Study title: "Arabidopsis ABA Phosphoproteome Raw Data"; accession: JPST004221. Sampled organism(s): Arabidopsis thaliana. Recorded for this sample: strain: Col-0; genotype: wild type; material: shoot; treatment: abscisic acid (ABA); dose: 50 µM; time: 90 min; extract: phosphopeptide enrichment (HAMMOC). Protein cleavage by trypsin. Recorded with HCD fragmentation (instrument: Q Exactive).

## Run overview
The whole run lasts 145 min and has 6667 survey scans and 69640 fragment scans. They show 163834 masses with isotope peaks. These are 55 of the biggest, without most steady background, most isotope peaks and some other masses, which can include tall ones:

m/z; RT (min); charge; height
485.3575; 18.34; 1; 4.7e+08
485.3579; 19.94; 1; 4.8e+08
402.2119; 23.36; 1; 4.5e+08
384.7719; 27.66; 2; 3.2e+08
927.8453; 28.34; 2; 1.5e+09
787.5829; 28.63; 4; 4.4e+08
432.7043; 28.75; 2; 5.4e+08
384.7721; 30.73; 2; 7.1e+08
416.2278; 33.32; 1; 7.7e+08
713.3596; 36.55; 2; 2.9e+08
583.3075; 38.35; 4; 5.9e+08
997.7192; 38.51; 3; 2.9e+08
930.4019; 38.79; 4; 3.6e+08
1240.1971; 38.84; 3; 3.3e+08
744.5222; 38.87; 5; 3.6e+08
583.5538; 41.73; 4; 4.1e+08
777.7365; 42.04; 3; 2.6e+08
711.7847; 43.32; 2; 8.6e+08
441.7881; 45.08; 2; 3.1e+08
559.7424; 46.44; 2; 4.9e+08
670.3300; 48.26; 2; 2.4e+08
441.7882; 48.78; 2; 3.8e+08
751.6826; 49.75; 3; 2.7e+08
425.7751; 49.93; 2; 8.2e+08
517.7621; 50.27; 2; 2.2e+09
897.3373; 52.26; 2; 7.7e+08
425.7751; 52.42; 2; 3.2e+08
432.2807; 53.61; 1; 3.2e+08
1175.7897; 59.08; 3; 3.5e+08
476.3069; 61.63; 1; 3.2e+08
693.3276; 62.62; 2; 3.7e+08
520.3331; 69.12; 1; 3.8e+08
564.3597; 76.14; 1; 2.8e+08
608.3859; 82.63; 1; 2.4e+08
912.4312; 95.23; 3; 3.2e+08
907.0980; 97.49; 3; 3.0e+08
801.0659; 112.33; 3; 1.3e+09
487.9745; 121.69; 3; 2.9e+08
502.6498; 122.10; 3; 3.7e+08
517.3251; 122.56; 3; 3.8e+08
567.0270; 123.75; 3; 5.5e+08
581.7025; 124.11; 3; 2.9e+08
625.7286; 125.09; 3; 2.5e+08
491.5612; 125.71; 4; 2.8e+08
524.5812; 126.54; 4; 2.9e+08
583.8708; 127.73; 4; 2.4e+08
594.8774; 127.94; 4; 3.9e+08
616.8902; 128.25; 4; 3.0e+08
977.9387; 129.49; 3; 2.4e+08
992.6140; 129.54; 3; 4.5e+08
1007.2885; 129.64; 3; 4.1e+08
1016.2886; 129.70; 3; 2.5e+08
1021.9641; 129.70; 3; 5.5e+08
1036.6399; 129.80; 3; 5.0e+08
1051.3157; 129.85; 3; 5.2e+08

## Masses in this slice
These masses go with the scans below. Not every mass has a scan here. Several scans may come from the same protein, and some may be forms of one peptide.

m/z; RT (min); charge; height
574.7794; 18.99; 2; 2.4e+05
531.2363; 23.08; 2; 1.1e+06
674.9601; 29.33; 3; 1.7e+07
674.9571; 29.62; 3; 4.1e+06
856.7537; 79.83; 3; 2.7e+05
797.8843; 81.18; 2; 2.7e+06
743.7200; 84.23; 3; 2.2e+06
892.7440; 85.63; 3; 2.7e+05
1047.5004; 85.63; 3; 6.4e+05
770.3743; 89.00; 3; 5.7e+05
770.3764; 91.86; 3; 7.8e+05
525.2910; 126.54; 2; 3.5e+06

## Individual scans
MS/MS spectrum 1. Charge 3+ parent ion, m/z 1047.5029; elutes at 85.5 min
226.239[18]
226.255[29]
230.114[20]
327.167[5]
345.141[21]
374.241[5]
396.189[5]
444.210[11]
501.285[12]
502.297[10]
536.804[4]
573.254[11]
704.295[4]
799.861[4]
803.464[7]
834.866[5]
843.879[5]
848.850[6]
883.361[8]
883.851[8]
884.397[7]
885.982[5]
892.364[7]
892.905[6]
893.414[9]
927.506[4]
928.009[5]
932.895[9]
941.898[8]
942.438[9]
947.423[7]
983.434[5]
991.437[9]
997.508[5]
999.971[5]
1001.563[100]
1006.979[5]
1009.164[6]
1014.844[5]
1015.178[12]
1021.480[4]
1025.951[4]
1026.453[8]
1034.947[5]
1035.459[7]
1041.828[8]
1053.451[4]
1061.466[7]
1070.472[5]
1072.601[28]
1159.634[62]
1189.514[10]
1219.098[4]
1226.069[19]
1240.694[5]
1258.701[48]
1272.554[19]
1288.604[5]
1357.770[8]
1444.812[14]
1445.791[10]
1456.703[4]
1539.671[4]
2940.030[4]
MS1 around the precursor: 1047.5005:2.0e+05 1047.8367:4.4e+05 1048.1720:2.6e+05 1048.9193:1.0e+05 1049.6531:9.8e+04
Labelled peaks:
ion	m/z
y3	374.241
y4	502.297
y7	803.464
y9	1001.563
y9++	501.285
y10	1072.601
y10++	536.804
y11	1159.634
y12	1258.701
y13	1357.770
y14	1444.812
y17++	885.982
y22++	1219.098
b2	230.114
b3	345.141
b4	444.210
b5	573.254
b6	704.295
b8	947.423
b9	1061.466
b10	1189.514
b14++	848.850
b15++	892.364
b16++	941.898
b17++	991.437
b18++	1034.947
b19++	1070.472
y12-H2O	1240.694
y18-H3PO4++	927.506
b11-H3PO4	1272.554
b14-H3PO4++	799.861
b15-H2O++	883.361
b15-NH3++	883.851
b16-H3PO4++	892.905
b16-H2O++	932.895
b17-H3PO4++	942.438
b18-H2O++	1025.951
b19-H3PO4++	1021.480
parent-H3PO4+++	1014.844
parent-NH3+++	1041.828
int(PTQ)	327.167
b16-H3PO4++ 13C	893.414
y18-H3PO4++ 13C	928.009
parent-H3PO4+++ 13C	1015.178
b18-H2O++ 13C	1026.453
Best candidate: TQDVEMKDNQT[+79.9663]PTQSVVSAPTSTLQNLK - near certain
Protein: 26S proteasome non-ATPase regulatory subunit 3 homolog B (RPN3B, Q9LQR8)

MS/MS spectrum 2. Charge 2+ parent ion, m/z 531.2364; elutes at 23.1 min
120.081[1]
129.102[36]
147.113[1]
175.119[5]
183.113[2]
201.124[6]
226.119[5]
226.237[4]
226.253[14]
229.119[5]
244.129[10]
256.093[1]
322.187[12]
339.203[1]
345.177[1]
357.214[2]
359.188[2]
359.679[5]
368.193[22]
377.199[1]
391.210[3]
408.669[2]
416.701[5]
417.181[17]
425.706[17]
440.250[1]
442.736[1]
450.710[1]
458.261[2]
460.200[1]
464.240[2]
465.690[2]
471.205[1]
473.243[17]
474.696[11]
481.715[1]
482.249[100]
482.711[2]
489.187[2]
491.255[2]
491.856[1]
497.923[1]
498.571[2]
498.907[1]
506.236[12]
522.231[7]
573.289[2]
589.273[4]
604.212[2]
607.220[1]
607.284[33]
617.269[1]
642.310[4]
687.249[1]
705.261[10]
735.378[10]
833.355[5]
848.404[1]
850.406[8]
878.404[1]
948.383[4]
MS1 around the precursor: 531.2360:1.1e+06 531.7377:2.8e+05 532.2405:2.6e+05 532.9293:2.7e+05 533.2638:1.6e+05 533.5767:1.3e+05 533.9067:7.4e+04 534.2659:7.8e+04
Labelled peaks:
ion	m/z
y1	175.119
y2	322.187
y3	489.187
y4	604.212
y5	705.261
y6	833.355
y6++	417.181
y7	948.383
y7++	474.696
b2	229.119
b3	357.214
b4	458.261
b5	573.289
y3-H3PO4	391.210
y4-H3PO4	506.236
y5-H3PO4	607.284
y5-H2O	687.249
y6-H3PO4	735.378
y6-H3PO4++	368.193
y6-NH3++	408.669
y7-H3PO4	850.406
y7-H3PO4++	425.706
y7-H2O++	465.690
b3-H2O	339.203
b4-H2O	440.250
b6-H3PO4	642.310
a2	201.124
parent-H3PO4++	482.249
parent-H2O++	522.231
int(DK)	244.129
int(DKT)	345.177
imm(F)	120.081
Best candidate: LDKTDS[+79.9663]FR - near certain
Protein: hypothetical protein (AT9943_LOCUS17639, A0A7G2F691)

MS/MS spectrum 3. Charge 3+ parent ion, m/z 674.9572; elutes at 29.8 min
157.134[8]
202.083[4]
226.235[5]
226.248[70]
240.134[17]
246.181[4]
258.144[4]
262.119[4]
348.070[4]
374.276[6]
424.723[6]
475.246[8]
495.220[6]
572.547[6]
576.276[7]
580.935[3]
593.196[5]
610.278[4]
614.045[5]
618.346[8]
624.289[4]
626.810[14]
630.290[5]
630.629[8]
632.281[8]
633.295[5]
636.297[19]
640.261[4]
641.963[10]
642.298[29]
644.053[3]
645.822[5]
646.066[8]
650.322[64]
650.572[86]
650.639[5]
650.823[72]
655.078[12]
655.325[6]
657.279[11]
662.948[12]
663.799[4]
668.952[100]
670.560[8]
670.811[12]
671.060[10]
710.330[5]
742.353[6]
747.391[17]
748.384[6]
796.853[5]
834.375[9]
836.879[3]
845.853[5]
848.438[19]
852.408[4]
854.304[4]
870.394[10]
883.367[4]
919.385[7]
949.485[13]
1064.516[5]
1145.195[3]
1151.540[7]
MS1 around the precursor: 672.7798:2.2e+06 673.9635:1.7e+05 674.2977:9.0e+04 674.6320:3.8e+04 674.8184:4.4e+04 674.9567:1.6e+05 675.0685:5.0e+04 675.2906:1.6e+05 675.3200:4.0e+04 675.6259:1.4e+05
Labelled peaks:
ion	m/z
y2	246.181
y3	374.276
y5	618.346
y6	747.391
y7	848.438
y7++	424.723
y8	949.485
y8++	475.246
y9	1064.516
y10	1151.540
y10++	576.276
y11++	633.295
y13++	742.353
y15++	883.367
b2	258.144
y11-H2O++	624.289
y15-H3PO4++	834.375
b2-H2O	240.134
b5-H2O	593.196
b7-H2O	854.304
parent-H3PO4+++	642.298
parent-H2O+++	668.952
Best candidate: EKS[+79.9663]DAFNSDTTEEDKVK - near certain
Protein: 5'-3' exoribonuclease 3 (XRN3, Q9FQ03)

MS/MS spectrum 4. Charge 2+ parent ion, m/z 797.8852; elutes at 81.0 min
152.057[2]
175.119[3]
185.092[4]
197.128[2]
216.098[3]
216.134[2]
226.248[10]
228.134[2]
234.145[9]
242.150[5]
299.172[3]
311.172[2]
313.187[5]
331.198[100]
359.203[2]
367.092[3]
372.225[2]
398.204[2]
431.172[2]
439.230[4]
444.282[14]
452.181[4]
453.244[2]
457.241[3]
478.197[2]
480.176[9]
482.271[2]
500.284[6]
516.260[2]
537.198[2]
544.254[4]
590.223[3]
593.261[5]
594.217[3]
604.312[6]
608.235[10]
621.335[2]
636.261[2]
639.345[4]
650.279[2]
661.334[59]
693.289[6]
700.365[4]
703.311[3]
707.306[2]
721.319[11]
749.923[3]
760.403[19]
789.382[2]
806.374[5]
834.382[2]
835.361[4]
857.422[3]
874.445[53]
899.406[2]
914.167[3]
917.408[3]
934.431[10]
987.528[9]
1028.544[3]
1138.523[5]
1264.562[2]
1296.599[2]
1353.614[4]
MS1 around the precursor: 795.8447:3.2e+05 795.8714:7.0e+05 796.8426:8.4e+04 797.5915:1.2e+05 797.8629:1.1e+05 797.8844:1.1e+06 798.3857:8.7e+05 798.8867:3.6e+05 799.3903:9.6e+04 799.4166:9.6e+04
Labelled peaks:
ion	m/z
y2	234.145
y3	331.198
y4	444.282
y5	604.312
y6	661.334
y7	760.403
y8	874.445
y9	987.528
y10	1138.523
y12	1296.599
y13	1353.614
b3	242.150
b4	299.172
b6	457.241
b7	608.235
b8	721.319
b9	835.361
b10	934.431
b13	1264.562
y2-H2O	216.134
y3-H2O	313.187
y8-NH3	857.422
b6-H2O	439.230
b7-H2O	590.223
b8-H2O	703.311
b10-NH3	917.408
int(PS)	185.092
int(GGT)	216.098
int(LN)	228.134
int(GGTC[+47.9847])	367.092
int(NVGC[+57.0215])	431.172
int(C[+47.9847]LNV)	478.197
int(TC[+47.9847]LN)	480.176
Best candidate: GALGGTC[+47.9847]LNVGC[+57.0215]IPSK - very likely
Protein: Dihydrolipoyl dehydrogenase 1, mitochondrial (LPD1, Q9M5K3) (or a close relative)

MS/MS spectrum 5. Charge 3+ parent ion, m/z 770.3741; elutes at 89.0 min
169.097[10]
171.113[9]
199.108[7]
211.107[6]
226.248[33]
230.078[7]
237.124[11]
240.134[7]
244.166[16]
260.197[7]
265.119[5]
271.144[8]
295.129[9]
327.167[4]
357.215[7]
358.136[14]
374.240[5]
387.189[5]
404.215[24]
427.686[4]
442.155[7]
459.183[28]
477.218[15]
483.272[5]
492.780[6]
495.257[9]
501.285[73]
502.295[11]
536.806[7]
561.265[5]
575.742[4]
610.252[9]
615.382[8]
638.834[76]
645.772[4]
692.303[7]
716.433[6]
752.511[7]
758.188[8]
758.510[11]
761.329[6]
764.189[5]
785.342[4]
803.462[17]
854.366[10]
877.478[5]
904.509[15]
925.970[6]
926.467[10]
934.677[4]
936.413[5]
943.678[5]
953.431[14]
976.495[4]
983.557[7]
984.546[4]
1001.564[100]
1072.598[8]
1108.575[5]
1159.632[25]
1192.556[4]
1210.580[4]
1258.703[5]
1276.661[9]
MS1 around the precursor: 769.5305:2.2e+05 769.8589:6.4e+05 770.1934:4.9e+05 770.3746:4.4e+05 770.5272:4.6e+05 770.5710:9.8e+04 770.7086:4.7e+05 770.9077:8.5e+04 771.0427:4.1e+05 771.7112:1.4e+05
Against scan 1, this peptide measures about 831.39 Da lighter. The peaks in common include that scan's y4, y7, y9, y9++, y10, y10++, y11 and y12. Shifted by that mass: that scan's b9 to 230.078 (b2 here), b10 to 358.136 (b3 here).
Labelled peaks:
ion	m/z
y2	260.197
y3	374.240
y4	502.295
y5	615.382
y6	716.433
y7	803.462
y8	904.509
y9	1001.564
y9++	501.285
y10	1072.598
y10++	536.806
y11	1159.632
y12	1258.703
y17++	925.970
y18++	976.495
b2	230.078
b3	358.136
b4	459.183
b7	785.342
y3-NH3	357.215
y9-H2O	983.557
y9-NH3	984.546
b4-NH3	442.155
b8-H3PO4	854.366
b9-H3PO4	953.431
b12-H3PO4	1210.580
int(AP)	169.097
int(TP-CO)	171.113
int(TP)	199.108
int(QTP)	327.167
int(PTST)	387.189
int(PTQS[+79.9663]VV)	692.303
y17++ 13C	926.467
Best candidate: DNQTPTQS[+79.9663]VVSAPTSTLQNLK - very likely; DNQTPT[+79.9663]QSVVSAPTSTLQNLK - long shot
Localization is not certain.
Protein: 26S proteasome non-ATPase regulatory subunit 3 homolog B (RPN3B, Q9LQR8)

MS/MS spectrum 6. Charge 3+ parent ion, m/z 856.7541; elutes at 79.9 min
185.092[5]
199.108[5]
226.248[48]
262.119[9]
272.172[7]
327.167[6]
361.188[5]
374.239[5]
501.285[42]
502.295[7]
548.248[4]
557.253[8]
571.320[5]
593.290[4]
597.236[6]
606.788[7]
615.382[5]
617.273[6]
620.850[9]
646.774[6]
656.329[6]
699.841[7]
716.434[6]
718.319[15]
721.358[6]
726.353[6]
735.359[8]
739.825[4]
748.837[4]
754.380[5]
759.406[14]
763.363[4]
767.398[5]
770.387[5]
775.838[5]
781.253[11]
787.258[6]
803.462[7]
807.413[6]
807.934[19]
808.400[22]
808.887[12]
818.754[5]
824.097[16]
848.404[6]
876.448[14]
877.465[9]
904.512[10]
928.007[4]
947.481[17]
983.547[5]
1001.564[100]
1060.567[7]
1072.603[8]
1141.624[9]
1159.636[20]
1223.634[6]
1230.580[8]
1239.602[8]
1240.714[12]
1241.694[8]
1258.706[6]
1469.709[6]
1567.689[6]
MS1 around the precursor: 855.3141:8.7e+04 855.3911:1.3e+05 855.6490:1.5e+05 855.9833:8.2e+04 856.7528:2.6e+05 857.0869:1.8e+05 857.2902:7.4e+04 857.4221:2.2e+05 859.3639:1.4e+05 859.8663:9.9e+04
Compared with scan 5, the neutral mass is about 259.14 Da heavier. Recurring here: scan 5's y6, y7, y8, y9, y9++, y10, y11 and y12. Shifted by that mass: that scan's b3 to 617.273 (b5 here), b4 to 718.319 (b6 here).
Labelled peaks:
ion	m/z
y3	374.239
y4	502.295
y5	615.382
y6	716.434
y7	803.462
y8	904.512
y9	1001.564
y9++	501.285
y10	1072.603
y11	1159.636
y12	1258.706
b5	617.273
b6	718.319
b13++	748.837
b14	1567.689
y9-H2O	983.547
y11-H2O	1141.624
y11-H2O++	571.320
y12-NH3	1241.694
y12-H2O++	620.850
y14-NH3++	754.380
b10-H3PO4++	557.253
b10-H2O++	597.236
b11-H3PO4++	606.788
b11-H2O++	646.774
b12-H3PO4++	656.329
b13-H3PO4++	699.841
b13-H2O++	739.825
b14-H3PO4	1469.709
b14-H3PO4++	735.359
b14-NH3++	775.838
parent-H3PO4+++	824.097
int(TP)	199.108
int(QTP)	327.167
Best candidate: MKDNQTPTQS[+79.9663]VVSAPTSTLQNLK - likely; MKDNQTPT[+79.9663]QSVVSAPTSTLQNLK - long shot
Localization is not certain.
Protein: 26S proteasome non-ATPase regulatory subunit 3 homolog B (RPN3B, Q9LQR8)

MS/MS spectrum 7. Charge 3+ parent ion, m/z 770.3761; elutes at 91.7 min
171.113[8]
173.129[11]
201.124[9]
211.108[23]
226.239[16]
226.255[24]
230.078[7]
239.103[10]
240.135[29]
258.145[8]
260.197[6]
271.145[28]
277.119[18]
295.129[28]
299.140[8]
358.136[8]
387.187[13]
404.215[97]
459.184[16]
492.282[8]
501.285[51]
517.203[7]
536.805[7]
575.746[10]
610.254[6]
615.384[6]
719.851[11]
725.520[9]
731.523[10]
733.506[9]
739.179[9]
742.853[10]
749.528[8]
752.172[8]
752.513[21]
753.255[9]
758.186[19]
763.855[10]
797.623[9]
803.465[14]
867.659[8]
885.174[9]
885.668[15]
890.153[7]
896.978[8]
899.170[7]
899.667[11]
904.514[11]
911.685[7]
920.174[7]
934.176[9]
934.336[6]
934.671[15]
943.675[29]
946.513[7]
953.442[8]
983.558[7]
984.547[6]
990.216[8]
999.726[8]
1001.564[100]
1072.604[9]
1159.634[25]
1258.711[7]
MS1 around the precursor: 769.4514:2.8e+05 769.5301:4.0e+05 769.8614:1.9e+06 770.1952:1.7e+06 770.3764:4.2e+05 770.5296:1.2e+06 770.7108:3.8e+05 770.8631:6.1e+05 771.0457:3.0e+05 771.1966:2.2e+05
Labelled peaks:
ion	m/z
y2	260.197
y5	615.384
y7	803.465
y8	904.514
y9	1001.564
y9++	501.285
y10	1072.604
y10++	536.805
y11	1159.634
y12	1258.711
b2	230.078
b3	358.136
b4	459.184
y9-H2O	983.558
y9-NH3	984.547
y9-H2O++	492.282
b8-H2O	934.336
b9-H3PO4	953.442
int(VSA-H2O)	240.135
int(VSA)	258.145
int(PTST)	387.187
Best candidate: DNQTPT[+79.9663]QSVVSAPTSTLQNLK - toss-up; DNQTPTQS[+79.9663]VVSAPTSTLQNLK - toss-up; DNQT[+79.9663]PTQSVVSAPTSTLQNLK - long shot
Localization is not certain.
Protein: 26S proteasome non-ATPase regulatory subunit 3 homolog B (RPN3B, Q9LQR8)

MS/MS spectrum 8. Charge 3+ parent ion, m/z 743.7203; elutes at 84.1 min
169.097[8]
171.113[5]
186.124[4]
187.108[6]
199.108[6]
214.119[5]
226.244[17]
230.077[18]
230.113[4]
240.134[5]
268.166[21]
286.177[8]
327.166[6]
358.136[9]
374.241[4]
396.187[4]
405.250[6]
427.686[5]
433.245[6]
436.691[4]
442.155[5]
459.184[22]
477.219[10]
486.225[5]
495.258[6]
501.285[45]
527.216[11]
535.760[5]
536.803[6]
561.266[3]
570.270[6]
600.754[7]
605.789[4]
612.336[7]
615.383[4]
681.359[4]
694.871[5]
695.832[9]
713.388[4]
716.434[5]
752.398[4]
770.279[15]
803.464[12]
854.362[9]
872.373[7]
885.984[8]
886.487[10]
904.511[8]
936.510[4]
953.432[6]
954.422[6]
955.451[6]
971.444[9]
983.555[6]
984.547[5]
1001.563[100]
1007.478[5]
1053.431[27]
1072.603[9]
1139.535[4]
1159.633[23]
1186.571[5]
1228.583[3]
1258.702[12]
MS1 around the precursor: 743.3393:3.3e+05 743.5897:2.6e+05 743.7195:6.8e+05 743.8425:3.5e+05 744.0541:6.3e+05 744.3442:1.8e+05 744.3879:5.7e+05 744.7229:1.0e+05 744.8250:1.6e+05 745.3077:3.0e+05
Relative to scan 5, the neutral mass is about 79.96 Da lighter. Shared peaks include that scan's y7, y8, y9, y9++, y10, y10++, y11 and y12. Moved by the same mass, divided by the ion's charge: scan 5's y17++ to 885.984, y18++ to 936.510.
Labelled peaks:
ion	m/z
y3	374.241
y5	615.383
y6	716.434
y7	803.464
y8	904.511
y9	1001.563
y9++	501.285
y10	1072.603
y10++	536.803
y11	1159.633
y12	1258.702
y17++	885.984
y18++	936.510
b2	230.077
b3	358.136
b4	459.184
b8	872.373
b9	971.444
b12	1228.583
y9-H2O	983.555
b4-NH3	442.155
b8-H2O	854.362
b9-H2O	953.432
b9-NH3	954.422
b11-H2O	1139.535
int(AP)	169.097
int(TP-CO)	171.113
int(SV)	187.108
int(TP)	199.108
int(QT)	230.113
int(SVV-H2O)	268.166
int(SVV)	286.177
int(QTP)	327.166
int(PTQSVV)	612.336
y17++ 13C	886.487
Best candidate: DNQTPTQSVVSAPTSTLQNLK - near certain
Protein: 26S proteasome non-ATPase regulatory subunit 3 homolog B (RPN3B, Q9LQR8)

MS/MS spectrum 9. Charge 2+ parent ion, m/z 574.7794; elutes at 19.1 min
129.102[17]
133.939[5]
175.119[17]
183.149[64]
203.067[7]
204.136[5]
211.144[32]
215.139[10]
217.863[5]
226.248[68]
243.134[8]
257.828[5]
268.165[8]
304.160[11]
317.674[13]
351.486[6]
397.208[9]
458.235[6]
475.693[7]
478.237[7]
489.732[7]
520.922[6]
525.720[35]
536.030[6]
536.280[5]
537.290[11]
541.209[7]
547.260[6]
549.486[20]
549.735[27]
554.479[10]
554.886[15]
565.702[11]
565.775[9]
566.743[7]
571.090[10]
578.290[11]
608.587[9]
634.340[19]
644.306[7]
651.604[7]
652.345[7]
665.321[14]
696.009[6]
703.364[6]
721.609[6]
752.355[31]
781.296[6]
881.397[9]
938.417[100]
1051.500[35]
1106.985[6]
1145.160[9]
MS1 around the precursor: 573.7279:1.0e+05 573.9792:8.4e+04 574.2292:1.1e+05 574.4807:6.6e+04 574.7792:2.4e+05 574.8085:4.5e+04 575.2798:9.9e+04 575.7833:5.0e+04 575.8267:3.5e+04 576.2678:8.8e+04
Labelled peaks:
ion	m/z
y1	175.119
y6	578.290
y7	665.321
y8	752.355
y9	881.397
y10	938.417
y11	1051.500
b2	211.144
b3	268.165
b4	397.208
a2	183.149
parent-H2O++	565.775
Best candidate: PLGESSSSGTAR - near certain
Protein: hypothetical protein (AT9943_LOCUS17639, A0A7G2F691)

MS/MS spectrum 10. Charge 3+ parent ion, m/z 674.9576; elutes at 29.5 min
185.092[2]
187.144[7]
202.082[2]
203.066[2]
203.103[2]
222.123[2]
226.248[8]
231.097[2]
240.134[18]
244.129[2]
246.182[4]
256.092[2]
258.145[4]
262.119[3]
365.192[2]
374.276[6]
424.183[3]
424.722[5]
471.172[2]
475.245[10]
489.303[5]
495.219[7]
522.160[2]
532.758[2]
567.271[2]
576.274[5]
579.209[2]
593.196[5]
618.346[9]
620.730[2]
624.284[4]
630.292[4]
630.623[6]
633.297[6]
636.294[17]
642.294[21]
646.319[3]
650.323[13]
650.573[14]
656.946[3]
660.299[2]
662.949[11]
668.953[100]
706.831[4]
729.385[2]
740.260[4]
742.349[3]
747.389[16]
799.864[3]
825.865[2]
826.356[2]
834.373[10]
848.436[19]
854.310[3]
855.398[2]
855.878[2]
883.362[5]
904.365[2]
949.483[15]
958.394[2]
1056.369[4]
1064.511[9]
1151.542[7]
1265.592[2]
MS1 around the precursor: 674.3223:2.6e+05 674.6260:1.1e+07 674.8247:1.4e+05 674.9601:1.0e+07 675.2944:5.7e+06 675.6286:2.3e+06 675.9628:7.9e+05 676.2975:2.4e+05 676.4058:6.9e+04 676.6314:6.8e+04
The same precursor as scan 3 and at about the same time. Shared peaks include scan 3's y8, y8++, y9, y10, y10++, y11++, y13++ and y15++.
Labelled peaks:
ion	m/z
y2	246.182
y3	374.276
y4	489.303
y5	618.346
y6	747.389
y7	848.436
y7++	424.722
y8	949.483
y8++	475.245
y9	1064.511
y9++	532.758
y10	1151.542
y10++	576.274
y11	1265.592
y11++	633.297
y12++	706.831
y13++	742.349
y14++	799.864
y15++	883.362
b2	258.145
y6-H2O	729.385
y6-H2O++	365.192
y10-H2O++	567.271
y15-H3PO4++	834.373
b2-H2O	240.134
b4-H2O	522.160
b5-H2O	593.196
b6-H3PO4	660.299
b6-H2O	740.260
b7-H2O	854.310
b8-H2O++	471.172
b9-H2O	1056.369
b10-H2O++	579.209
parent-H3PO4+++	642.294
parent-H2O+++	668.953
int(TT-H2O)	185.092
int(NS)	202.082
int(SD)	203.066
int(TT)	203.103
int(TE)	231.097
int(DK)	244.129
int(FN)	262.119
Best candidate: EKS[+79.9663]DAFNSDTTEEDKVK - near certain
Protein: 5'-3' exoribonuclease 3 (XRN3, Q9FQ03)

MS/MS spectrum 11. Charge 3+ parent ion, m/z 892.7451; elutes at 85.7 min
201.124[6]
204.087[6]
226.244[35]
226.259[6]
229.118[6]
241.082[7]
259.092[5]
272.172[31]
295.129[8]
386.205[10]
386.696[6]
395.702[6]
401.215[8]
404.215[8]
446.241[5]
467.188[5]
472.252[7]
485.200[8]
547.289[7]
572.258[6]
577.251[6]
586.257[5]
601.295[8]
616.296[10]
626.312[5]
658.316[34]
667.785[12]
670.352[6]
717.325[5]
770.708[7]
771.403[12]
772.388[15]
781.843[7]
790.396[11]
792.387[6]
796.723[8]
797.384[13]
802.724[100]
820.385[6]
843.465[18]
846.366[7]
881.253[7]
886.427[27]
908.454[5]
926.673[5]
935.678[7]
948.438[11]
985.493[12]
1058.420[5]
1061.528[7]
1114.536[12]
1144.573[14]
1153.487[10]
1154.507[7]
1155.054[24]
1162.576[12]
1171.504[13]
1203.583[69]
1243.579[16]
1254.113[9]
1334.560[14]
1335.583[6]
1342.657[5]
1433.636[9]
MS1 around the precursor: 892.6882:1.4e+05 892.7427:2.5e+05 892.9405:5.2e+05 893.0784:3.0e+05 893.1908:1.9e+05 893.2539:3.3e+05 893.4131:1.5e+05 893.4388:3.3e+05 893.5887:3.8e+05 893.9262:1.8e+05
Labelled peaks:
ion	m/z
y2	272.172
y3	401.215
y4	472.252
y5	601.295
y6	658.316
y7	771.403
y7++	386.205
y8	886.427
y9	985.493
y10	1114.536
y11	1243.579
y12	1342.657
b9	1058.420
b10	1171.504
b10++	586.257
b11	1334.560
b11++	667.785
b12	1433.636
b12++	717.325
b13++	781.843
b14++	846.366
b10-H2O	1153.487
b10-H2O++	577.251
int(HEEA)	467.188
Best candidate: AW[+3.9949]QHEEADSLYVEEVDIGEAEPR - likely
Protein: Nucleic acid-binding, OB-fold-like protein (F24G16.250, Q9M1X8), if the peptide is right

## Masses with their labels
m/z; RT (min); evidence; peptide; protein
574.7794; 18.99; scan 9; PLGESSSSGTAR; hypothetical protein (A0A7G2F691)
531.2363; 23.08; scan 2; LDKTDS[+79.9663]FR; hypothetical protein (A0A7G2F691)
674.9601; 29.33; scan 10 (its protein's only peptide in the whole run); EKS[+79.9663]DAFNSDTTEEDKVK; XRN3 (rests on one peptide)
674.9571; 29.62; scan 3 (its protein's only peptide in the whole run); EKS[+79.9663]DAFNSDTTEEDKVK; XRN3 (rests on one peptide)
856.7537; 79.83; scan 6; MKDNQTPTQS[+79.9663]VVSAPTSTLQNLK (site uncertain); RPN3B
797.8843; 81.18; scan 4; GALGGTC[+47.9847]LNVGC[+57.0215]IPSK; LPD1 (or a close relative)
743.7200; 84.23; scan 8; DNQTPTQSVVSAPTSTLQNLK; RPN3B
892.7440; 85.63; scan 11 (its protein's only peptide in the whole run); AW[+3.9949]QHEEADSLYVEEVDIGEAEPR (uncertain); F24G16.250, if the peptide is right (rests on one peptide)
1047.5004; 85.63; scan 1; TQDVEMKDNQT[+79.9663]PTQSVVSAPTSTLQNLK; RPN3B
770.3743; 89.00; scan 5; DNQTPTQS[+79.9663]VVSAPTSTLQNLK (site uncertain); RPN3B
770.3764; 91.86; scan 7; DNQTPT[+79.9663]QSVVSAPTSTLQNLK (site uncertain); RPN3B
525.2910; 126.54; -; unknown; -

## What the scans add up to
- Scans 1, 5, 6, 7 and 8: 3 peptides of 26S proteasome non-ATPase regulatory subunit 3 homolog B (RPN3B, Q9LQR8). These scans cover residues 2-29 of its 487 residues.
- Scans 2 and 9: 2 peptides of hypothetical protein (AT9943_LOCUS17639, A0A7G2F691). These scans cover residues 520-539 of its 541 residues.